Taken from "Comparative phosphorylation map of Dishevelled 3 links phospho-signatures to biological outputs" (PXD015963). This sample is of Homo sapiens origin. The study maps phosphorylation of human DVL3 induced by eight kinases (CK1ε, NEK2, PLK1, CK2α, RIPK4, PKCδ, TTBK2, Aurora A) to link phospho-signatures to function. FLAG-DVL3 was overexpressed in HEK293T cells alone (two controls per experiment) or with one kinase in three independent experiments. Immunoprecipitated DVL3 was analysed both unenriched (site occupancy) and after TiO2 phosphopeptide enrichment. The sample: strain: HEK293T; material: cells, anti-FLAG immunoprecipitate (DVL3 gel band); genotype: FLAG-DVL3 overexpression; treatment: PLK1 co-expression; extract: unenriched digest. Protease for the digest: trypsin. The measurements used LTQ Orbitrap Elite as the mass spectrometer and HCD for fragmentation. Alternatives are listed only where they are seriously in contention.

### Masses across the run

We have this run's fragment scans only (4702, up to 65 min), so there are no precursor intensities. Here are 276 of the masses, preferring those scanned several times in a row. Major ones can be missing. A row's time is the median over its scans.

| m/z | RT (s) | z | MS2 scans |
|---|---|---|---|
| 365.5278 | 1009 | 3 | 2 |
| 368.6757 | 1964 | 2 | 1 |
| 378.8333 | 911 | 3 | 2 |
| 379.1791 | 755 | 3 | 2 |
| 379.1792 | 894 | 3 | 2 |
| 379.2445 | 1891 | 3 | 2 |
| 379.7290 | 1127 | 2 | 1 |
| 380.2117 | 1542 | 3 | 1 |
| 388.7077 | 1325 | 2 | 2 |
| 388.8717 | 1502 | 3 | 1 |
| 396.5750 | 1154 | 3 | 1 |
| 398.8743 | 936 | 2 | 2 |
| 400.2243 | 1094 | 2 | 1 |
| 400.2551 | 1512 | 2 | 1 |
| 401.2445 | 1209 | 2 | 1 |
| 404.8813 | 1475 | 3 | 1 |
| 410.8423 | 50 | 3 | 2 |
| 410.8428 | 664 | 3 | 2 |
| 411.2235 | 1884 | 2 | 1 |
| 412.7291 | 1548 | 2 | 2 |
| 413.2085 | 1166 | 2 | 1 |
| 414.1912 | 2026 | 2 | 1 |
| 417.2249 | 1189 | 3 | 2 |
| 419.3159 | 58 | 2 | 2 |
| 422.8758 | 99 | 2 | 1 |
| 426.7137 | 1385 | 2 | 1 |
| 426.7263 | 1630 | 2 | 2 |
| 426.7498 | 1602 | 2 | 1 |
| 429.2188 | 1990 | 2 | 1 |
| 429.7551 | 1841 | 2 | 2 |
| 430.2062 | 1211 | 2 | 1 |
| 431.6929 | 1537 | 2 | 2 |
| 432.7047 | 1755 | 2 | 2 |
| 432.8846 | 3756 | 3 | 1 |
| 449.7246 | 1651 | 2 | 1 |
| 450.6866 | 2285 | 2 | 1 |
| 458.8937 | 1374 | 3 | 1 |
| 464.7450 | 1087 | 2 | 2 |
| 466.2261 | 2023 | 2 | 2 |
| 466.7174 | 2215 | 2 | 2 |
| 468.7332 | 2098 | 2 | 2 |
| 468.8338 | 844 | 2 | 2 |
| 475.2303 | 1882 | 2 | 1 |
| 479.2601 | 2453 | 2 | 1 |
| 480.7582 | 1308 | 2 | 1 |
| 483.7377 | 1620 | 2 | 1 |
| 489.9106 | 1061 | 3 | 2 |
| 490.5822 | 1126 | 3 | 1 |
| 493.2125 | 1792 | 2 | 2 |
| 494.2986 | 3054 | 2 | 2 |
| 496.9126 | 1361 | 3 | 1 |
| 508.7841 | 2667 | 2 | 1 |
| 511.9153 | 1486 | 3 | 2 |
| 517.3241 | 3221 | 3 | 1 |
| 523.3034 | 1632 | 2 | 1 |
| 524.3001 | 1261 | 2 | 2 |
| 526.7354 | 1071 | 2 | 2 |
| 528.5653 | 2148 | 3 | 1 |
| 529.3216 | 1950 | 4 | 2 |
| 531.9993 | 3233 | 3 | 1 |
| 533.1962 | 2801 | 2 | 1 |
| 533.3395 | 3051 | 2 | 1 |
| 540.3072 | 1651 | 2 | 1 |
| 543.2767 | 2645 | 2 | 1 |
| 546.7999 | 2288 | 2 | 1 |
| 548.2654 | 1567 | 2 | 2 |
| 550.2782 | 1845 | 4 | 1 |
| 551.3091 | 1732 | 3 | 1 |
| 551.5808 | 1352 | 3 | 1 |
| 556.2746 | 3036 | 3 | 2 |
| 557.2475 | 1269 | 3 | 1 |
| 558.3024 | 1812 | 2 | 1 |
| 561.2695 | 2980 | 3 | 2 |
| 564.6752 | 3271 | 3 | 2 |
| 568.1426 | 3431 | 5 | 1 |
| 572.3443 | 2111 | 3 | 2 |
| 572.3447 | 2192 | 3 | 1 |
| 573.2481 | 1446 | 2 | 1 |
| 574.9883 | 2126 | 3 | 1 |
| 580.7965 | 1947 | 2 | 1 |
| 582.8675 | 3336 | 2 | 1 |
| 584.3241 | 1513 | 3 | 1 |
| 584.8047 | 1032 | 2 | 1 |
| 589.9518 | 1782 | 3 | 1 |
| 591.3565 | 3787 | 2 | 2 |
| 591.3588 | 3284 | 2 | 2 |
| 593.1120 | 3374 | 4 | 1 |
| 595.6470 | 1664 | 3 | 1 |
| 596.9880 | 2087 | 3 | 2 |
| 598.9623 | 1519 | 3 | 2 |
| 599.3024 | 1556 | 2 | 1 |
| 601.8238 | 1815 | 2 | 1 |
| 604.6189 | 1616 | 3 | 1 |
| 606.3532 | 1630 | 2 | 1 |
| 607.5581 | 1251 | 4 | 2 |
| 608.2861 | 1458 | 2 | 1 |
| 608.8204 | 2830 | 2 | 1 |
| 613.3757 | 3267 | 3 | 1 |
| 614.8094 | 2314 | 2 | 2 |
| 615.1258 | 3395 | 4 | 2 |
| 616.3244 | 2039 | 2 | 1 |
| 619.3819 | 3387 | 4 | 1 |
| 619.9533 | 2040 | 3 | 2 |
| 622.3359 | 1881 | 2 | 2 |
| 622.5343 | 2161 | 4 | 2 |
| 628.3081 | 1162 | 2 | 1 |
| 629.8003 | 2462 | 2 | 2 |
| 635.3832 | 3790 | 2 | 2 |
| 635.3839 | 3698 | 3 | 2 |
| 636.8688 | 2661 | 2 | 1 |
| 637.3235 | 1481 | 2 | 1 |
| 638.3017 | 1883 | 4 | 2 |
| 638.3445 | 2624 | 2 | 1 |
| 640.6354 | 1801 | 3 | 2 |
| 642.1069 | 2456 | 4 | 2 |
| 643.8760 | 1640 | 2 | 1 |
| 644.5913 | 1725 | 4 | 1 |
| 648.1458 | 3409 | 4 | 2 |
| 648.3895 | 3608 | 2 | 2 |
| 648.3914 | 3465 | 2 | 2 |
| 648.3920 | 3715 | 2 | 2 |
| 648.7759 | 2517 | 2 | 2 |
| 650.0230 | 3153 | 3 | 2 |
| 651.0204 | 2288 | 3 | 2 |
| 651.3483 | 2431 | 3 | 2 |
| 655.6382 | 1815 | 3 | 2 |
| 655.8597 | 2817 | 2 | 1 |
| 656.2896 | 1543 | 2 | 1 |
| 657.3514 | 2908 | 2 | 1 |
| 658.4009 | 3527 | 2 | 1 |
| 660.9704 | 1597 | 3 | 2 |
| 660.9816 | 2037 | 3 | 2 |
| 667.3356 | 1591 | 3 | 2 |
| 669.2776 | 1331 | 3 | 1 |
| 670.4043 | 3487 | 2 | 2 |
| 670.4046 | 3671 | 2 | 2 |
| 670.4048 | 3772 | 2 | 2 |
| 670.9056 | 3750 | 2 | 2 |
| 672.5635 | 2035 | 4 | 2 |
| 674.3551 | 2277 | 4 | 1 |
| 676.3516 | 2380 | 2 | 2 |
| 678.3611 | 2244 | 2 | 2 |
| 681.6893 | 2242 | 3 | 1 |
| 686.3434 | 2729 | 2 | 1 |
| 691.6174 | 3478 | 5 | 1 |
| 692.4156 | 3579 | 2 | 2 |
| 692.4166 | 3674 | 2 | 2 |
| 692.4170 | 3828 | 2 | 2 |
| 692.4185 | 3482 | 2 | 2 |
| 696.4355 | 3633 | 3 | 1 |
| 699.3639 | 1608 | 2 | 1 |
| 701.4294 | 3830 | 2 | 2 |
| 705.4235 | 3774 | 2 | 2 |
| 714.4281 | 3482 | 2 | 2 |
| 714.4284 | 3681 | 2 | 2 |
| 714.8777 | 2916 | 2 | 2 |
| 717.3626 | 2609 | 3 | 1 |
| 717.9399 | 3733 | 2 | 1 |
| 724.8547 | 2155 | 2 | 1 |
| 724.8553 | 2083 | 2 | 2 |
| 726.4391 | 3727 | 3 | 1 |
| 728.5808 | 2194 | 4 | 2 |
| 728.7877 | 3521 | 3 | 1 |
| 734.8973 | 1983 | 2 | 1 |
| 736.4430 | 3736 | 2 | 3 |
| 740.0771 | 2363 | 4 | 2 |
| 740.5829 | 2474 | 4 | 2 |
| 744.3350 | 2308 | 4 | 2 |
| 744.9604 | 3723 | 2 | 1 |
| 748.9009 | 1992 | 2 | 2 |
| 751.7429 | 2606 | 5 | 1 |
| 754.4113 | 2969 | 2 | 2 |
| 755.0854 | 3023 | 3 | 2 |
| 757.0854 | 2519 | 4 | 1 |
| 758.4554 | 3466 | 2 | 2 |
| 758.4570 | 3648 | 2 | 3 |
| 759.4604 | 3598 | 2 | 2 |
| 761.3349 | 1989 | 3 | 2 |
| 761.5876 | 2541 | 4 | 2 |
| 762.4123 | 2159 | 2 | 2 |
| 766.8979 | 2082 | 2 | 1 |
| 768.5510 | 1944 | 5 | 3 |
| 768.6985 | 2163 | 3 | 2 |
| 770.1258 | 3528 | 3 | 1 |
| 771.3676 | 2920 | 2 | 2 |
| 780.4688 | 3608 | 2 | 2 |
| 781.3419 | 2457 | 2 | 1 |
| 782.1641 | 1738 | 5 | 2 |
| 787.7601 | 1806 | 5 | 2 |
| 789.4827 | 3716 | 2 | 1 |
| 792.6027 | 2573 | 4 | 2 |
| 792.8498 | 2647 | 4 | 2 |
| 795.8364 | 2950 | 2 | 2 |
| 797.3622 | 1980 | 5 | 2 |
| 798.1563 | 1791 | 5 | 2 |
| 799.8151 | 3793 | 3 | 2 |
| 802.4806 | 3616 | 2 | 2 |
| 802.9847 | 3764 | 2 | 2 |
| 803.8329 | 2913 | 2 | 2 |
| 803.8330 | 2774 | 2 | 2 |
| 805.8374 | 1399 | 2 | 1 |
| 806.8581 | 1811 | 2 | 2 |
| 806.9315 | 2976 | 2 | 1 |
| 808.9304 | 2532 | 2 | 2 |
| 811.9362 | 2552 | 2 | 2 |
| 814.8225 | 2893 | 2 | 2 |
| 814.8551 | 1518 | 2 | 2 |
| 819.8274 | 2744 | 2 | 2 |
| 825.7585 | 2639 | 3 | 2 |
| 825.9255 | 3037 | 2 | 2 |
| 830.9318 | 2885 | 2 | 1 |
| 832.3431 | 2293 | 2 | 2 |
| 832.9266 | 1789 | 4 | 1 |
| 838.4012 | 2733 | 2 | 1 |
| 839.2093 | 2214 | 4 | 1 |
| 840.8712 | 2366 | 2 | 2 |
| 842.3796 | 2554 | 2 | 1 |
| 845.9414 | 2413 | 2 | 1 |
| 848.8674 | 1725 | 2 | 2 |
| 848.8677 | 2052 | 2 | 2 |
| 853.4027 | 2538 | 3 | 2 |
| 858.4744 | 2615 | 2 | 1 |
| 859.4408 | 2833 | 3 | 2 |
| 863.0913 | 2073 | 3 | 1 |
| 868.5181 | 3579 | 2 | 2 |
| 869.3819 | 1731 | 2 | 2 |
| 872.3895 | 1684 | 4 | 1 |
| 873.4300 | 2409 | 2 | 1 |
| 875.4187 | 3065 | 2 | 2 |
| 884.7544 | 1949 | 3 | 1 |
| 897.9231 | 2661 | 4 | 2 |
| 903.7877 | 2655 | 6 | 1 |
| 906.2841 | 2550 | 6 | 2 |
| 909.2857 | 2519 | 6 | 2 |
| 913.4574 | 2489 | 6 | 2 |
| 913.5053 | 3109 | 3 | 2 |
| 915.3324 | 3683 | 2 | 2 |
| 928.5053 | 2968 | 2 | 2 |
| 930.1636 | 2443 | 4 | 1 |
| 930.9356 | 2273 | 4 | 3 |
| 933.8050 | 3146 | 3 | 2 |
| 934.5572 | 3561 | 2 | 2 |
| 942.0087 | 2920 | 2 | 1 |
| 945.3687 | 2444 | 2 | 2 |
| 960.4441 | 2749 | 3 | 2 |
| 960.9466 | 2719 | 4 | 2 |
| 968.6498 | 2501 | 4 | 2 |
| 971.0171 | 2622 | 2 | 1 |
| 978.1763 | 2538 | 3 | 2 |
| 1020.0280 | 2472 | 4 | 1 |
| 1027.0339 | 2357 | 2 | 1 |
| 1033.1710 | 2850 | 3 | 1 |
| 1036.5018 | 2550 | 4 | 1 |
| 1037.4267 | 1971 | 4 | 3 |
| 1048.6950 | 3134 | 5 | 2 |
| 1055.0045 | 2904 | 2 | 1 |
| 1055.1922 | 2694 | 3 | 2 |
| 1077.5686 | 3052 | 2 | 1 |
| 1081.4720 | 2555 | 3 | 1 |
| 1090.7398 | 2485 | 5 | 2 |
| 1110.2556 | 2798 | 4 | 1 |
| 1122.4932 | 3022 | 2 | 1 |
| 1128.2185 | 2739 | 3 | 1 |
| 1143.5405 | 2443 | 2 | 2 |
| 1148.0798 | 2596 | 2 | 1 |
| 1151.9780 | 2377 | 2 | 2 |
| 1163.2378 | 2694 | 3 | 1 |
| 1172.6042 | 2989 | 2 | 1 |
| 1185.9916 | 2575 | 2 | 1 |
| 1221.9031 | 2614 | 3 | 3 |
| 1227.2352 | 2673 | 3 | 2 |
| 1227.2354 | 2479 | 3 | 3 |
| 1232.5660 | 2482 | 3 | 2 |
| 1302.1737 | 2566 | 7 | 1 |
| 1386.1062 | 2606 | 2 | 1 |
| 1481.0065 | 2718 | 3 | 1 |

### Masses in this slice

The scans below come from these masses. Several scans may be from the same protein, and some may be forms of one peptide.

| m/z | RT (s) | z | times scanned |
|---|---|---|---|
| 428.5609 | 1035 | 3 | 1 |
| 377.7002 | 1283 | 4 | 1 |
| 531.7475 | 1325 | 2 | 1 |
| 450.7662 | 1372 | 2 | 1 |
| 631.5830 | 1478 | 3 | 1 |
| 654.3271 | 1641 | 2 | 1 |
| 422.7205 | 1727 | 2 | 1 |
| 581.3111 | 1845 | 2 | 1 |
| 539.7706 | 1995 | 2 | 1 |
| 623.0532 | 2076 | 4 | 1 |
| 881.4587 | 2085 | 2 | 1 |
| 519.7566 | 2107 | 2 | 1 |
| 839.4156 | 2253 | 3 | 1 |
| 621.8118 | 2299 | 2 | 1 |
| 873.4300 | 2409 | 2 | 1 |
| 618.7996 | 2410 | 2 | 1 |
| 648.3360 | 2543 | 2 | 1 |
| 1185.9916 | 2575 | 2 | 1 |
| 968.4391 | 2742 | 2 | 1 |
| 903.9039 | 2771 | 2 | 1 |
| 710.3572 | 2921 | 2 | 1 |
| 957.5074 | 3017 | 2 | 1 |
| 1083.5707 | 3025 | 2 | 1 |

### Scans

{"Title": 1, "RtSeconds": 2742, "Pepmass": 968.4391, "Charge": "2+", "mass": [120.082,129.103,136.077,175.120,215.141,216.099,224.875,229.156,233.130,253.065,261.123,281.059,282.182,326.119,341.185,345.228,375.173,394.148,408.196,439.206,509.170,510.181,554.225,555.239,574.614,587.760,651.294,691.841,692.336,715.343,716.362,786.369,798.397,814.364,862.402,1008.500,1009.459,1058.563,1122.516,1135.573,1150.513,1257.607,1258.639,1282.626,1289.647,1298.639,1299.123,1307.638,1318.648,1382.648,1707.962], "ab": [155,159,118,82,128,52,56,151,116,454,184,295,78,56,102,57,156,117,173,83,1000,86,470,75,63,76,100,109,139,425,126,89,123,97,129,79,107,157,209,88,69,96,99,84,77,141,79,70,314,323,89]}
Hits:
- C[+125.0477]PLDPYFIM[+15.9949]PDKC[+125.0477]K, fairly high, 90%
Matched peaks: 120.082 (imm(F)); 129.103 (y1-H2O); 136.077 (imm(Y)); 326.119 (b2); 341.185 (internal-PDK); 375.173 (y2); 408.196 (internal-PYF); 439.206 (b3); 554.225 (b4); 651.294 (b5); 691.841 (y10(2+)); 715.343 (y5); 814.364 (b6); 862.402 (y6); 1122.516 (y8); 1382.648 (y10)

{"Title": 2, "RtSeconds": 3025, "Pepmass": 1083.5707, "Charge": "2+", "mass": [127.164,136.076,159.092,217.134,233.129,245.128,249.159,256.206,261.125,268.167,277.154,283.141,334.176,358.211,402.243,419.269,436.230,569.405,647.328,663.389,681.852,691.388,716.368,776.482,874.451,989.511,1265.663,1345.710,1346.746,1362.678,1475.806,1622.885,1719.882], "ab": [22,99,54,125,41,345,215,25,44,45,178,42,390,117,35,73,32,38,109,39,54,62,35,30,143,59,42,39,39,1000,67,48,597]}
Hits:
- YIGLPFIPYLDNLPNFNR, fairly high, 90%
Matched peaks: 136.076 (imm(Y)); 217.134 (internal-PF-CO); 233.129 (internal-PY-CO); 245.128 (internal-PF); 249.159 (a2); 261.125 (internal-PY); 268.167 (internal-GLP); 277.154 (b2); 334.176 (b3); 358.211 (internal-LPF); 436.230 (y3); 647.328 (y5); 874.451 (y7); 1362.678 (y11); 1719.882 (y14)

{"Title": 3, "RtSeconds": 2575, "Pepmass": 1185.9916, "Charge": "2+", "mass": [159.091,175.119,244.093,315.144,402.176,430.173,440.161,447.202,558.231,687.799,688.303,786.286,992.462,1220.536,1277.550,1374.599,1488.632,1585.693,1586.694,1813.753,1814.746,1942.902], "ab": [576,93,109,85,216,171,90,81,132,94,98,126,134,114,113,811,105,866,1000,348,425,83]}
Hits:
- AGDWQC[+125.0477]PNPGC[+125.0477]GNQNFAWR, fairly high, 90%
Matched peaks: 159.091 (imm(W)); 175.119 (y1); 244.093 (b3); 315.144 (internal-WQ); 402.176 (a4); 430.173 (b4); 440.161 (internal-C[+125.0477]PN); 558.231 (b5); 687.799 (y11(2+)); 688.303 (y11(2+) isotope); 786.286 (b6); 992.462 (y8); 1220.536 (y9); 1277.550 (y10); 1374.599 (y11); 1488.632 (y12); 1585.693 (y13); 1586.694 (y13 isotope); 1813.753 (y14); 1814.746 (y14 isotope)

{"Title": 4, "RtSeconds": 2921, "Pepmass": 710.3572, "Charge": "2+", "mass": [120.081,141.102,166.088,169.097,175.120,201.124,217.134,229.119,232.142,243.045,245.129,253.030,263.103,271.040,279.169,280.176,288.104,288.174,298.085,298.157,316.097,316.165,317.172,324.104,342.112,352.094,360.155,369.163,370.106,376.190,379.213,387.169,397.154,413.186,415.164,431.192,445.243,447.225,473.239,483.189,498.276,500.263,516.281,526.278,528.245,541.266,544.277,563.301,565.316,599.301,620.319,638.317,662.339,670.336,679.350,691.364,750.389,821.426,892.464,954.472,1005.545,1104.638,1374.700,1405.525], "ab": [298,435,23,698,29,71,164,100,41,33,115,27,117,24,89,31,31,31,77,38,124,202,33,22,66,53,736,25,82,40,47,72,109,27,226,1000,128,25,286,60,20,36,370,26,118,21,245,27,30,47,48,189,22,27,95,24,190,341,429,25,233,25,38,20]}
Hits:
- C[+125.0477]SVLAAANSVFGR, fairly high, 90%
Matched peaks: 120.081 (imm(F)); 175.120 (y1); 232.142 (y2); 288.104 (a2); 298.085 (b2-H2O); 316.097 (b2); 379.213 (y3); 387.169 (a3); 397.154 (b3-H2O); 415.164 (b3); 528.245 (b4); 565.316 (y5); 679.350 (y6); 750.389 (y7); 821.426 (y8); 892.464 (y9); 1005.545 (y10); 1104.638 (y11)

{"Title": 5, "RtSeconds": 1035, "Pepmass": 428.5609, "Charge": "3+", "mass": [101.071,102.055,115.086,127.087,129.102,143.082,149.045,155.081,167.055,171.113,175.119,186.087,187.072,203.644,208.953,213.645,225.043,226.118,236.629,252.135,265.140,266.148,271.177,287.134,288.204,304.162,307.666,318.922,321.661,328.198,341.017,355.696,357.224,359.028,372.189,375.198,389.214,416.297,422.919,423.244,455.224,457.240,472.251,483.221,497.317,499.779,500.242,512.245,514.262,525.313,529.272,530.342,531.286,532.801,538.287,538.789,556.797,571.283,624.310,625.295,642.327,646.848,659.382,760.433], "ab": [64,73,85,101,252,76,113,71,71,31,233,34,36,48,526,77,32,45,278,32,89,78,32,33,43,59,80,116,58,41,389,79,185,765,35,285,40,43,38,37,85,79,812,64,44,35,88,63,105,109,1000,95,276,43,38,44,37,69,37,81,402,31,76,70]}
Hits:
- AAKGEGQLGPAER, high, 99%
Matched peaks: 101.071 (imm(Q)); 102.055 (imm(E)); 115.086 (a2); 127.087 (b3-H2O(2+)); 143.082 (b2); 155.081 (internal-GP); 171.113 (internal-LG); 175.119 (y1); 186.087 (internal-GQ); 187.072 (internal-GE); 226.118 (internal-GPA); 236.629 (y4(2+)); 265.140 (y5(2+)); 271.177 (b3); 287.134 (y2-NH3); 304.162 (y2); 321.661 (b7(2+)); 328.198 (b4); 372.189 (internal-KGEG); 375.198 (y3); 455.224 (y4-NH3); 457.240 (b5); 472.251 (y4); 512.245 (y5-NH3); 514.262 (b6); 529.272 (y5); 624.310 (b7-H2O); 625.295 (b7-NH3); 642.327 (b7)

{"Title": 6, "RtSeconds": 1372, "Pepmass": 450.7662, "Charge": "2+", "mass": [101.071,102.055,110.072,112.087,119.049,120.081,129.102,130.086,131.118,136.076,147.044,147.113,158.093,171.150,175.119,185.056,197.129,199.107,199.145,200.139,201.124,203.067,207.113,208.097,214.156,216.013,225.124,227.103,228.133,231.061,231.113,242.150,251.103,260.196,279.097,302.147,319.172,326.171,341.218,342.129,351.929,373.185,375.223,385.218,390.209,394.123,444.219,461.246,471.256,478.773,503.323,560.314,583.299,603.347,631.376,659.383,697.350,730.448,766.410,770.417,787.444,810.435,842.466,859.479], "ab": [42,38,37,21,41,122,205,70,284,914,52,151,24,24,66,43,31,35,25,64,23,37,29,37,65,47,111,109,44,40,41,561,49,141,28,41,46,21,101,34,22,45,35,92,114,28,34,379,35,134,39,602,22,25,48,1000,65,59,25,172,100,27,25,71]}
Hits:
- LQVVAAGSR, high, 99%
Matched peaks: 101.071 (imm(Q)); 112.087 (imm(R-NH3)); 158.093 (y1-NH3); 171.150 (internal-VV-CO); 175.119 (y1); 199.145 (internal-VV); 200.139 (internal-QV-CO); 214.156 (a2); 225.124 (b2-NH3); 228.133 (internal-QV); 242.150 (b2); 302.147 (y3-NH3); 319.172 (y3); 341.218 (b3); 373.185 (y4-NH3); 385.218 (y8-H2O(2+)); 390.209 (y4); 444.219 (y5-NH3); 461.246 (y5); 560.314 (y6); 659.383 (y7); 770.417 (y8-NH3); 787.444 (y8)

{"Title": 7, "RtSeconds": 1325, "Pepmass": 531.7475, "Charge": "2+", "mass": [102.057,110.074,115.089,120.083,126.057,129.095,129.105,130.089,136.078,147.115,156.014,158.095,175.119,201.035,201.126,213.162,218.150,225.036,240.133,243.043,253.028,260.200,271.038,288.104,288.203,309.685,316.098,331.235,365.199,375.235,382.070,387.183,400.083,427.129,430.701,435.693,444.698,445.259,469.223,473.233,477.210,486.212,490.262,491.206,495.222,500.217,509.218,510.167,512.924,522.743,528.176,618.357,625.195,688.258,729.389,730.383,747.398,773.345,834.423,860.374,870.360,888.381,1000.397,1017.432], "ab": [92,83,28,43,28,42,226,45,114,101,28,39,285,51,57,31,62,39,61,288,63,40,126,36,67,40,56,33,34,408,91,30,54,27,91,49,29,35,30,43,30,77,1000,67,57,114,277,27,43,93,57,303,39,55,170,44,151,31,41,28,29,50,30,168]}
Hits:
- C[+125.0477]SEKDSIR, fairly high, 90%
Matched peaks: 158.095 (y1-NH3); 175.119 (y1); 288.104 (a2); 288.203 (y2); 309.685 (y5(2+)); 316.098 (b2); 365.199 (y6-H2O(2+)); 375.235 (y3); 427.129 (b3-H2O); 435.693 (b7-H2O(2+)); 444.698 (b7(2+)); 473.233 (y4-NH3); 490.262 (y4); 522.743 (parent-H2O(2+)); 618.357 (y5); 688.258 (b5); 729.389 (y6-H2O); 730.383 (y6-NH3); 747.398 (y6); 834.423 (y7); 870.360 (b7-H2O); 888.381 (b7)

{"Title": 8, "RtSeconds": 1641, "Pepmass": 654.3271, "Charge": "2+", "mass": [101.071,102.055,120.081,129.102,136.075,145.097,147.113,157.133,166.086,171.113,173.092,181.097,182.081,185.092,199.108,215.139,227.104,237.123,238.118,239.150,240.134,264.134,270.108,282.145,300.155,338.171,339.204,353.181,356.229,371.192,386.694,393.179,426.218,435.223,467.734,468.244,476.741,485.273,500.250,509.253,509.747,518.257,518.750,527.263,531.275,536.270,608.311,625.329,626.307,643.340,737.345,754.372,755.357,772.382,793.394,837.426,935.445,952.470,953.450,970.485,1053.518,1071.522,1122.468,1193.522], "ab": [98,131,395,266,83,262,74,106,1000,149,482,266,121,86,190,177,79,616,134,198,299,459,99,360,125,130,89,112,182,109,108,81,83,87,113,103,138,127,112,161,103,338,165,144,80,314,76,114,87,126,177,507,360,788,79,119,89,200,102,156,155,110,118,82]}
Hits:
- QKVEGTEPTTAF, high, 99%
Matched peaks: 101.071 (a1); 102.055 (imm(E)); 120.081 (imm(F)); 145.097 (internal-TA-CO); 166.086 (y1); 171.113 (internal-PT-CO); 173.092 (internal-TA); 181.097 (internal-PT-H2O); 199.108 (internal-PT); 227.104 (internal-EP); 237.123 (y2); 239.150 (b2-H2O); 240.134 (b2-NH3); 282.145 (internal-PTT-H2O); 300.155 (internal-PTT); 338.171 (y3); 339.204 (b3-NH3); 356.229 (b3); 371.192 (internal-PTTA); 386.694 (b7(2+)); 426.218 (b8-H2O(2+)); 435.223 (b8(2+)); 468.244 (b4-NH3); 476.741 (b9-H2O(2+)); 485.273 (b4); 518.257 (y5-H2O); 527.263 (b10-H2O(2+)); 536.270 (y5); 625.329 (b6-H2O); 626.307 (b6-NH3); 643.340 (b6); 754.372 (b7-H2O); 755.357 (b7-NH3); 772.382 (b7); 952.470 (b9-H2O); 953.450 (b9-NH3); 970.485 (b9); 1053.518 (b10-H2O); 1071.522 (b10)

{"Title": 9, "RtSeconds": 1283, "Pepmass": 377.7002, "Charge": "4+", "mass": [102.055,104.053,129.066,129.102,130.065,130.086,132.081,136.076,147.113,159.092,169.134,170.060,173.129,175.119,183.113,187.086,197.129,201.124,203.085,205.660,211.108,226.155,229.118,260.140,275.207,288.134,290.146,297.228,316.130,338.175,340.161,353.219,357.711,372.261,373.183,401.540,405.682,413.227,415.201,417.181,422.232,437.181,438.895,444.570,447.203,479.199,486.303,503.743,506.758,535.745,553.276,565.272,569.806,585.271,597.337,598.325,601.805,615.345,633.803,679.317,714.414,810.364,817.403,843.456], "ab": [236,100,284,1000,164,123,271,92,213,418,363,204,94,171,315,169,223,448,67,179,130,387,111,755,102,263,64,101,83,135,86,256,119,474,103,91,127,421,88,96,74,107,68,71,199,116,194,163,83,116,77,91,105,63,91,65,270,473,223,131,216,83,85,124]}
Hits:
- IKPVLM(+15.99)MNKM(+15.99)DR, fairly high, 90%
Matched peaks: 104.053 (imm(M)); 175.119 (y1); 290.146 (y2); 340.161 (y5(2+)); 373.183 (y3-CH4SO); 405.682 (y6(2+)); 437.181 (y3); 447.203 (y7-CH4SO(2+)); 479.199 (y7(2+)); 503.743 (y8-CH4SO(2+)); 535.745 (y8(2+)); 553.276 (y9-CH4SO(2+)); 565.272 (y4); 585.271 (y9(2+)); 601.805 (y10-CH4SO(2+)); 633.803 (y10(2+)); 679.317 (y5); 810.364 (y6)

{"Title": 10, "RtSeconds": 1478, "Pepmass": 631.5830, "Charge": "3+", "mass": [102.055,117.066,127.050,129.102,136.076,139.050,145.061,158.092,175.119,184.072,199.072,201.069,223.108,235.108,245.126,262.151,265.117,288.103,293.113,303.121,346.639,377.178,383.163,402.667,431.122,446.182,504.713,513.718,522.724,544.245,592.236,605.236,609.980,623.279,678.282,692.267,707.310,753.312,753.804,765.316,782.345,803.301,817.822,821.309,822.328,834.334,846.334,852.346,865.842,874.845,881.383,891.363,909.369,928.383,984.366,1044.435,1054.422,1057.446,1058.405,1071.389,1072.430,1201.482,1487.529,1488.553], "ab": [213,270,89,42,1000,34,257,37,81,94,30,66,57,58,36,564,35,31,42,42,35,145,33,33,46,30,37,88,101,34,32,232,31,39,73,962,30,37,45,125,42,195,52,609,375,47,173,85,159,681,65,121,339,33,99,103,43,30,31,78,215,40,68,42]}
Hits:
- GSGGERYDSYESC[+125.0477]DSR, fairly high, 90%
Matched peaks: 102.055 (imm(E)); 117.066 (a2); 127.050 (b2-H2O); 136.076 (imm(Y)); 145.061 (b2); 158.092 (y1-NH3); 175.119 (y1); 184.072 (b3-H2O); 245.126 (y2-NH3); 262.151 (y2); 265.117 (internal-YE-CO); 293.113 (internal-YE); 303.121 (y4(2+)); 346.639 (y5(2+)); 377.178 (y3); 402.667 (b8-H2O(2+)); 431.122 (internal-SC[+125.0477]D); 446.182 (b9-H2O(2+)); 544.245 (b6); 592.236 (b11-H2O(2+)); 605.236 (y4); 692.267 (y5); 707.310 (b7); 803.301 (y6-H2O); 817.822 (y12(2+)); 821.309 (y6); 846.334 (y13(2+)); 865.842 (y14-H2O(2+)); 874.845 (y14(2+)); 891.363 (b9-H2O); 909.369 (b9); 984.366 (y7); 1044.435 (a10); 1054.422 (b10-H2O); 1072.430 (b10); 1201.482 (b11)

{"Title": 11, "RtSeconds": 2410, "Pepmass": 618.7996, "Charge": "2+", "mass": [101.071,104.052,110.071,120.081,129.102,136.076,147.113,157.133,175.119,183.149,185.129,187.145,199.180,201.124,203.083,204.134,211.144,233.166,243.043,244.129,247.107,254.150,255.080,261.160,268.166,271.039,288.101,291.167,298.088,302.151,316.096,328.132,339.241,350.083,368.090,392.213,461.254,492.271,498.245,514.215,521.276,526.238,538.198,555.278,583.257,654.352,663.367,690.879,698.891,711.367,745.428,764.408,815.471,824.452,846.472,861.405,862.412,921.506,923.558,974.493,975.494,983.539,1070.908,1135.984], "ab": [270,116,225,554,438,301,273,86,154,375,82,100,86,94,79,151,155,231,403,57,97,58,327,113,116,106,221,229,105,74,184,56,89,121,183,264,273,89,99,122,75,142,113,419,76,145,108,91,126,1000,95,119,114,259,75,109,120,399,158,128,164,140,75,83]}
Hits:
- C[+125.0477]SPIGVYTSGK, fairly high, 90%
Matched peaks: 129.102 (y1-H2O); 136.076 (imm(Y)); 147.113 (y1); 204.134 (y2); 268.166 (internal-PIG); 288.101 (a2); 291.167 (y3); 298.088 (b2-H2O); 316.096 (b2); 392.213 (y4); 461.254 (y9(2+)); 526.238 (b4); 555.278 (y5); 583.257 (b5); 654.352 (y6); 711.367 (y7); 824.452 (y8); 921.506 (y9)

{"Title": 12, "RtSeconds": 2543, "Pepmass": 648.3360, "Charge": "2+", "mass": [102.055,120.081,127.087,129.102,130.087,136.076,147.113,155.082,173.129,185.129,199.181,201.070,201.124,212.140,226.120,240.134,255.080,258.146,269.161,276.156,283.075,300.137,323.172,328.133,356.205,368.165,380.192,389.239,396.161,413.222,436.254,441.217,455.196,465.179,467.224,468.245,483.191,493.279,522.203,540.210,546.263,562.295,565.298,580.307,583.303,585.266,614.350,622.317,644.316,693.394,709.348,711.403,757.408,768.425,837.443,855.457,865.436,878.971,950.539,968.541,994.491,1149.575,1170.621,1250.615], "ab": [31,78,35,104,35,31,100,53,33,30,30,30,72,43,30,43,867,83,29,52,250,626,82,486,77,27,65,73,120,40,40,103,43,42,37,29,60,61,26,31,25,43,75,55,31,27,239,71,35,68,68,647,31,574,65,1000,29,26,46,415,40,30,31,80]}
Hits:
- C[+125.0477]VLSGPPQLEK, fairly high, 90%
Matched peaks: 102.055 (imm(E)); 127.087 (internal-GP-CO); 129.102 (y1-H2O); 130.087 (y1-NH3); 147.113 (y1); 155.082 (internal-GP); 173.129 (internal-LS-CO); 201.070 (a1); 201.124 (internal-LS); 226.120 (internal-PQ); 258.146 (y2-H2O); 276.156 (y2); 300.137 (a2); 323.172 (internal-PPQ); 328.133 (b2); 356.205 (y6(2+)); 380.192 (internal-GPPQ); 389.239 (y3); 413.222 (a3); 436.254 (internal-PPQL); 441.217 (b3); 468.245 (internal-PQLE); 565.298 (internal-PPQLE); 585.266 (b5); 614.350 (y5); 693.394 (y6-H2O); 711.403 (y6); 768.425 (y7); 837.443 (y8-H2O); 855.457 (y8); 950.539 (y9-H2O); 968.541 (y9)

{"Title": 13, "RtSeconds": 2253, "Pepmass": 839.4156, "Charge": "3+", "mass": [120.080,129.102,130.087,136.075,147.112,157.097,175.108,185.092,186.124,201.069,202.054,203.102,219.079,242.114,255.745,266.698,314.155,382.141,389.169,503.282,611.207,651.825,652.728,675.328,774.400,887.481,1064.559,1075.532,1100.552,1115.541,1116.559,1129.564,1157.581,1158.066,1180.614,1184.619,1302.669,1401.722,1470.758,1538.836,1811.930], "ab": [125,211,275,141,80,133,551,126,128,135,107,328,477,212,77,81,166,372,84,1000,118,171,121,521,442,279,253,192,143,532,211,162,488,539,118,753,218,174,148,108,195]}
Hits:
- TTGEGTSLRGDINVC[+125.0477]IVGDPSTAK, fairly high, 90%
Matched peaks: 129.102 (y1-H2O); 130.087 (y1-NH3); 147.112 (y1); 157.097 (internal-VG); 175.108 (a2); 185.092 (b2-H2O); 203.102 (b2); 242.114 (b3-H2O); 389.169 (b4); 503.282 (y5); 651.825 (b13(2+)); 675.328 (y7); 774.400 (y8); 887.481 (y9); 1064.559 (y20(2+)); 1115.541 (y10); 1157.581 (y22(2+)); 1401.722 (b14)

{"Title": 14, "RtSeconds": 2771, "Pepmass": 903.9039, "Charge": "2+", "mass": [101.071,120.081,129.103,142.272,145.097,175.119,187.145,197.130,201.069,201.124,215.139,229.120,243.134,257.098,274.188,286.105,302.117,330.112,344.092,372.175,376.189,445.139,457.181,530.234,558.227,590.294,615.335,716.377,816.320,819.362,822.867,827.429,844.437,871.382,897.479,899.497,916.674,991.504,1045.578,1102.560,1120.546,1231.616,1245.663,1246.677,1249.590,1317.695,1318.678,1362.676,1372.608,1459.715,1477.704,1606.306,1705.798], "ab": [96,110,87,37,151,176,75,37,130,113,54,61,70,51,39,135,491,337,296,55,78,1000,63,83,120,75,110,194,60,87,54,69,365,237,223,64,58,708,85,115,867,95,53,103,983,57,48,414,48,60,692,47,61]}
Hits:
- TC[+125.0477]DLEEFQTC[+125.0477]LVR, fairly high, 90%
Matched peaks: 101.071 (imm(Q)); 120.081 (imm(F)); 175.119 (y1); 201.124 (internal-DL-CO); 215.139 (internal-LE-CO); 229.120 (internal-DL); 243.134 (internal-LE); 274.188 (y2); 302.117 (a2); 330.112 (b2); 344.092 (internal-C[+125.0477]D); 372.175 (internal-LEE); 445.139 (b3); 558.227 (b4); 615.335 (y4); 716.377 (y5); 844.437 (y6); 991.504 (y7); 1120.546 (y8); 1249.590 (y9); 1362.676 (y10); 1477.704 (y11)

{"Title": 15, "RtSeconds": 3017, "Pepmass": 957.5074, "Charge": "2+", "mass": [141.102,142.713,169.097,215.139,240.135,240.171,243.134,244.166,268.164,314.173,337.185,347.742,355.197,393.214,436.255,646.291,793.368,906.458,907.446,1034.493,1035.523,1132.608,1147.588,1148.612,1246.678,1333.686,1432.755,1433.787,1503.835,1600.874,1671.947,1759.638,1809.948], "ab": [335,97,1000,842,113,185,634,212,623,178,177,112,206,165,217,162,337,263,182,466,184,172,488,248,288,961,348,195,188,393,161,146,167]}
Hits:
- ELAPAVSVLQLFC[+125.0477]SSPK, fairly high, 90%
Matched peaks: 141.102 (internal-AP-CO); 169.097 (internal-AP); 215.139 (a2); 240.135 (internal-APA); 243.134 (b2); 244.166 (y2); 268.164 (internal-PAV); 314.173 (b3); 355.197 (internal-PAVS); 393.214 (b4-H2O); 646.291 (y5); 793.368 (y6); 1034.493 (y8); 1147.588 (y9); 1333.686 (y11); 1432.755 (y12)

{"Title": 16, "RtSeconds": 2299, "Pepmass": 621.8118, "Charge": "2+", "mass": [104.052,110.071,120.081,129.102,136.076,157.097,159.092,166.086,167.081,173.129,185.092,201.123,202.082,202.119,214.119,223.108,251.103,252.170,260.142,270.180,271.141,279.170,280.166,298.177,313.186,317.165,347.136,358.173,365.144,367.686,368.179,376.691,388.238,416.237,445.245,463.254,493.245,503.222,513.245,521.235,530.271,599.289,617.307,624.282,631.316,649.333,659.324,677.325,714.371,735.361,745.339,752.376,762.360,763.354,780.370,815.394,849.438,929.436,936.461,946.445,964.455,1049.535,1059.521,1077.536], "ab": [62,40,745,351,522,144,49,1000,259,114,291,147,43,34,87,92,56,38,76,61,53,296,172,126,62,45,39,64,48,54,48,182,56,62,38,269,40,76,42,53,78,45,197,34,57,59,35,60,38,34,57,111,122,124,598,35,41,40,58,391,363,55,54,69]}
Hits:
- MKGVNSYPSLF, high, 98%
Matched peaks: 104.052 (imm(M)); 120.081 (imm(F)); 129.102 (internal-GV-CO); 136.076 (imm(Y)); 157.097 (internal-GV); 166.086 (y1); 167.081 (internal-PS-H2O); 173.129 (internal-SL-CO); 185.092 (internal-PS); 201.123 (internal-SL); 202.082 (internal-NS); 214.119 (internal-VN); 223.108 (internal-SY-CO); 251.103 (internal-SY); 260.142 (b2); 271.141 (internal-GVN); 279.170 (y2); 280.166 (internal-PSL-H2O); 298.177 (internal-PSL); 317.165 (b3); 347.136 (internal-NSY-H2O); 358.173 (internal-GVNS); 365.144 (internal-NSY); 388.238 (a4); 416.237 (b4); 445.245 (y4-H2O); 463.254 (y4); 513.245 (b5-NH3); 530.271 (b5); 617.307 (b6); 752.376 (a7); 762.360 (b7-H2O); 780.370 (b7); 936.461 (a9); 946.445 (b9-H2O); 964.455 (b9); 1059.521 (b10-H2O); 1077.536 (b10)

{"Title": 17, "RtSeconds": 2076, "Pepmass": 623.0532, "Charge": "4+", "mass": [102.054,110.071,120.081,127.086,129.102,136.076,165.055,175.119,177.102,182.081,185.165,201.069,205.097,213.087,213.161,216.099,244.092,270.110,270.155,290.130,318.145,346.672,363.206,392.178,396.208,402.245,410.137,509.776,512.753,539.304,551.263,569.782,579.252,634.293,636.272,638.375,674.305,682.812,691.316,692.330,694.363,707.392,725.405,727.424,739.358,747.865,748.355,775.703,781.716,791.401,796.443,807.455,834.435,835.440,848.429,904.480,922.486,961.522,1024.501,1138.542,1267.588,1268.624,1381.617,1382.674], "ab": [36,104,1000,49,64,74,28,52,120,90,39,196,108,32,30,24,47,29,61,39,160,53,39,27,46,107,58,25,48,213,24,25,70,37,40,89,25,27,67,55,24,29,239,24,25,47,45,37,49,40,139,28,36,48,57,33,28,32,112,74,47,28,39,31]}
Hits:
- FGPDTQHLVLNENC[+125.0477]ASVHNLR, fairly high, 90%
Matched peaks: 102.054 (imm(E)); 110.071 (imm(H)); 120.081 (imm(F)); 175.119 (y1); 177.102 (a2); 185.165 (internal-LV-CO); 205.097 (b2); 213.087 (internal-PD); 213.161 (internal-LV); 216.099 (internal-NE-CO); 244.092 (internal-NE); 270.110 (internal-GPD); 270.155 (y4(2+)); 363.206 (y6(2+)); 392.178 (b7(2+)); 402.245 (y3); 512.753 (y8(2+)); 539.304 (y4); 579.252 (internal-PDTQH); 634.293 (y10(2+)); 638.375 (y5); 682.812 (y11-NH3(2+)); 691.316 (y11(2+)); 707.392 (y6-H2O); 725.405 (y6); 747.865 (y12(2+)); 796.443 (y7); 1024.501 (y8); 1138.542 (y9); 1267.588 (y10); 1381.617 (y11)

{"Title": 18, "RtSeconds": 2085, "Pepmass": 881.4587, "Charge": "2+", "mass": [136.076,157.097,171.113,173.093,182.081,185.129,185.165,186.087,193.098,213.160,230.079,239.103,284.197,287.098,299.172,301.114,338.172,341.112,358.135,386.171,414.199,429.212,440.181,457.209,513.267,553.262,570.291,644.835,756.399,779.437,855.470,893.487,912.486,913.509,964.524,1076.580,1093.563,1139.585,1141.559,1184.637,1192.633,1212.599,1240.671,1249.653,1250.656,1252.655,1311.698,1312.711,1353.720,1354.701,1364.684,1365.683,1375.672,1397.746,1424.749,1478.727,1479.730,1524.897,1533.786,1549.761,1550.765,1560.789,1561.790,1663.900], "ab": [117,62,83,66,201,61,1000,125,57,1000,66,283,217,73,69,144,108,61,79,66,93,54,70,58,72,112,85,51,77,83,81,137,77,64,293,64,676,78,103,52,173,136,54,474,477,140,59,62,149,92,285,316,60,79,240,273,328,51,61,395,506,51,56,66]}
Hits: no peptide assigned

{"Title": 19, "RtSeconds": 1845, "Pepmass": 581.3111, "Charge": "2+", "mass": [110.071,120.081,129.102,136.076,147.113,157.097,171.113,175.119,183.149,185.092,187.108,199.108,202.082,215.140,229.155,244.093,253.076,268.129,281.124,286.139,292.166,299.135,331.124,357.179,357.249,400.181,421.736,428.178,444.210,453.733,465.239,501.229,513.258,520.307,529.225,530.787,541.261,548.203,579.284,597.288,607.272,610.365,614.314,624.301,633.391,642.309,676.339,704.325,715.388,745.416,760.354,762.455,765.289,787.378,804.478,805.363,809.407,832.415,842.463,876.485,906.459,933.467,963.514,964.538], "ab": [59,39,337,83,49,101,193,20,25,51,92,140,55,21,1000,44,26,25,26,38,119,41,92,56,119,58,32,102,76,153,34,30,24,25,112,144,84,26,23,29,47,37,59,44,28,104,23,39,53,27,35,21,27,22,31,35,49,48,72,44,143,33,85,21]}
Hits:
- TPSNELYKPL, high, 99%
Matched peaks: 136.076 (imm(Y)); 157.097 (internal-PS-CO); 171.113 (a2); 185.092 (internal-PS); 199.108 (b2); 202.082 (internal-SN); 229.155 (y2); 244.093 (internal-NE); 268.129 (b3-H2O); 281.124 (internal-PSN-H2O); 286.139 (b3); 292.166 (internal-YK); 299.135 (internal-PSN); 331.124 (internal-SNE); 357.179 (internal-NEL); 357.249 (y3); 400.181 (b4); 428.178 (internal-PSNE); 444.210 (internal-SNEL); 501.229 (a5); 529.225 (b5); 530.787 (y9(2+)); 541.261 (internal-PSNEL); 614.314 (a6); 624.301 (b6-H2O); 633.391 (y5); 642.309 (b6); 704.325 (internal-PSNELY); 745.416 (y6-NH3); 876.485 (y7); 933.467 (b8); 963.514 (y8)

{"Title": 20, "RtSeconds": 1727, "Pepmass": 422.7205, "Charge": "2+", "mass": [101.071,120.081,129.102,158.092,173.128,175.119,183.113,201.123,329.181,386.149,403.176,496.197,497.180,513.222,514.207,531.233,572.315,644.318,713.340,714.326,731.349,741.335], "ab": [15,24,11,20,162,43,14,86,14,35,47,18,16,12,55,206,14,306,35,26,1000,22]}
Hits:
- LSGLC[+125.0477]AR, low, 55%
- LSLGC[+125.0477]AR, very low, 30%
- LSGLAC[+125.0477]R, very low, 5%
Matched peaks for the leading candidate: 158.092 (y1-NH3); 173.128 (a2); 175.119 (y1); 183.113 (b2-H2O); 201.123 (b2); 644.318 (y5); 713.340 (y6-H2O); 714.326 (y6-NH3); 731.349 (y6)

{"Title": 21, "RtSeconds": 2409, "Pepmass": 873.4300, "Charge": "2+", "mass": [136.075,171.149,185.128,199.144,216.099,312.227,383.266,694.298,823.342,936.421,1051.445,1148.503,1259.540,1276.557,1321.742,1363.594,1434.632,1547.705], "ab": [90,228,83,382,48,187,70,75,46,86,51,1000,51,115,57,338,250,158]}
Hits:
- VVLASQPDLEC[+125.0477]GFSR, fairly high, 90%
Matched peaks: 171.149 (a2); 185.128 (internal-LA); 199.144 (b2); 216.099 (internal-SQ); 312.227 (b3); 383.266 (b4); 694.298 (y5); 823.342 (y6); 936.421 (y7); 1051.445 (y8); 1148.503 (y9); 1259.540 (y10-NH3); 1276.557 (y10); 1363.594 (y11); 1434.632 (y12); 1547.705 (y13)

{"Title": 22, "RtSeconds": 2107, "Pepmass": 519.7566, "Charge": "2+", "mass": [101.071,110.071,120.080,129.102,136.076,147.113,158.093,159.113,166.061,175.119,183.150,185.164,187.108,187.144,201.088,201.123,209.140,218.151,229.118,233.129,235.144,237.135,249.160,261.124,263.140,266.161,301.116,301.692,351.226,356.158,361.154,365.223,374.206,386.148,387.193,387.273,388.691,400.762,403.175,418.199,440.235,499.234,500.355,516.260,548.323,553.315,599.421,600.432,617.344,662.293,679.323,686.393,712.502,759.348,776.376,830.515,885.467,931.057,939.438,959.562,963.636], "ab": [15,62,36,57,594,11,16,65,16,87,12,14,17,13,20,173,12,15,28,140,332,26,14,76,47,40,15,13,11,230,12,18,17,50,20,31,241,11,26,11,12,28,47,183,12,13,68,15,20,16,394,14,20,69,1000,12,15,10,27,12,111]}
Hits:
- VYPYLC[+125.0477]R, fairly high, 90%
Matched peaks: 136.076 (imm(Y)); 158.093 (y1-NH3); 175.119 (y1); 233.129 (internal-YP-CO); 235.144 (a2); 261.124 (internal-YP); 263.140 (b2); 374.206 (internal-PYL); 386.148 (y2-NH3); 388.691 (y5(2+)); 403.175 (y2); 499.234 (y3-NH3); 516.260 (y3); 662.293 (y4-NH3); 679.323 (y4); 759.348 (y5-NH3); 776.376 (y5); 939.438 (y6)

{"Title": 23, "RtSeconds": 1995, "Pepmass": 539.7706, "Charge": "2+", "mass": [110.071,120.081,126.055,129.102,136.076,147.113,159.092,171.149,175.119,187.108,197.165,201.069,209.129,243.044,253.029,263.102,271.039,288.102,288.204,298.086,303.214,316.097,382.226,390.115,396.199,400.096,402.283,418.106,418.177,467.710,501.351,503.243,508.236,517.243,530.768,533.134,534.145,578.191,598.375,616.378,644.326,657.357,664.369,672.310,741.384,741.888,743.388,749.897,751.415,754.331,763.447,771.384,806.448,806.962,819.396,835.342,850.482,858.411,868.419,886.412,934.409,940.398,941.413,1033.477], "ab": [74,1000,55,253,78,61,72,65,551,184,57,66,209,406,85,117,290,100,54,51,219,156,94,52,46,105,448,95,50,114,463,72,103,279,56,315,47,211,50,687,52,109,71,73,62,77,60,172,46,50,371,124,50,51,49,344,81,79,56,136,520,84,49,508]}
Hits:
- C[+125.0477]SFDVVKR, fairly high, 90%
Matched peaks: 120.081 (imm(F)); 175.119 (y1); 201.069 (a1); 263.102 (internal-FD); 288.102 (a2); 298.086 (b2-H2O); 303.214 (y2); 316.097 (b2); 382.226 (y6(2+)); 402.283 (y3); 501.351 (y4); 530.768 (parent-H2O(2+)); 578.191 (b4); 616.378 (y5); 763.447 (y6); 850.482 (y7); 886.412 (b7-H2O)

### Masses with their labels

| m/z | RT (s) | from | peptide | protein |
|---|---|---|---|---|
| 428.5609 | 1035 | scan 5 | AAKGEGQLGPAER | EEF2 |
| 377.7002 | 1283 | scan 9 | IKPVLM(+15.99)MNKM(+15.99)DR | EEF2 |
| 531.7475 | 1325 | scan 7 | C[+125.0477]SEKDSIR | UNC45A |
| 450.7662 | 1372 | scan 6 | LQVVAAGSR | ELAC2 |
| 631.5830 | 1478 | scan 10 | GSGGERYDSYESC[+125.0477]DSR | AKAP8L |
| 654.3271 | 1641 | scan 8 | QKVEGTEPTTAF | NCL |
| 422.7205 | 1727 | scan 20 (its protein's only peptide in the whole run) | LSGLC[+125.0477]AR (uncertain) | DANCR (or a close relative), if the peptide is right (rests on one peptide) |
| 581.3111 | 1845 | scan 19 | TPSNELYKPL | PDCD6IP |
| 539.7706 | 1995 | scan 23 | C[+125.0477]SFDVVKR | COPG1 |
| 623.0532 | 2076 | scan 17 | FGPDTQHLVLNENC[+125.0477]ASVHNLR | ELAC2 |
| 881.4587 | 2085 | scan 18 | unknown | - |
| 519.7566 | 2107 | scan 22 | VYPYLC[+125.0477]R | MCM6 |
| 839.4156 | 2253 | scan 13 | TTGEGTSLRGDINVC[+125.0477]IVGDPSTAK | MCM6 |
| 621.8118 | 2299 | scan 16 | MKGVNSYPSLF | DNAJC10 |
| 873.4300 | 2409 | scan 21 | VVLASQPDLEC[+125.0477]GFSR | CPSF2 |
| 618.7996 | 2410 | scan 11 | C[+125.0477]SPIGVYTSGK | MCM5 |
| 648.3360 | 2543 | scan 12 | C[+125.0477]VLSGPPQLEK | ELAC2 |
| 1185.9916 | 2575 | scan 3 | AGDWQC[+125.0477]PNPGC[+125.0477]GNQNFAWR | EWSR1 |
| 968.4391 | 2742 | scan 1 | C[+125.0477]PLDPYFIM[+15.9949]PDKC[+125.0477]K | MCM5 |
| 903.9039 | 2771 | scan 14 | TC[+125.0477]DLEEFQTC[+125.0477]LVR | ELAC2 |
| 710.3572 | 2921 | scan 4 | C[+125.0477]SVLAAANSVFGR | MCM5 |
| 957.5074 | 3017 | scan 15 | ELAPAVSVLQLFC[+125.0477]SSPK | COPG1 (or a close relative) |
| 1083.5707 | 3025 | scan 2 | YIGLPFIPYLDNLPNFNR | GSPT1 (or a close relative) |

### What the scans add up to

- Scans 1, 4 and 11: 3 peptides of DNA replication licensing factor MCM5 (MCM5, P33992). These scans cover residues 207-220, 397-407 and 482-494 of its 734 residues.
- Scans 5 and 9: 2 peptides of Elongation factor 2 (EEF2, P13639). These scans cover residues 151-162 and 237-249 of its 858 residues.
- Scans 6, 12, 14 and 17: 4 peptides of Zinc phosphodiesterase ELAC protein 2 (ELAC2, Q9BQ52). These scans cover residues 60-68, 136-146, 361-381 and 631-643 of its 826 residues.
- Scans 13 and 22: 2 peptides of DNA replication licensing factor MCM6 (MCM6, Q14566). These scans cover residues 86-92 and 379-402 of its 821 residues.
- Scans 15 and 23: 2 peptides of Coatomer subunit gamma-1 (COPG1, Q9Y678). These scans cover residues 169-176 and 284-300 of its 874 residues. 1 of the peptides could also come from a close relative.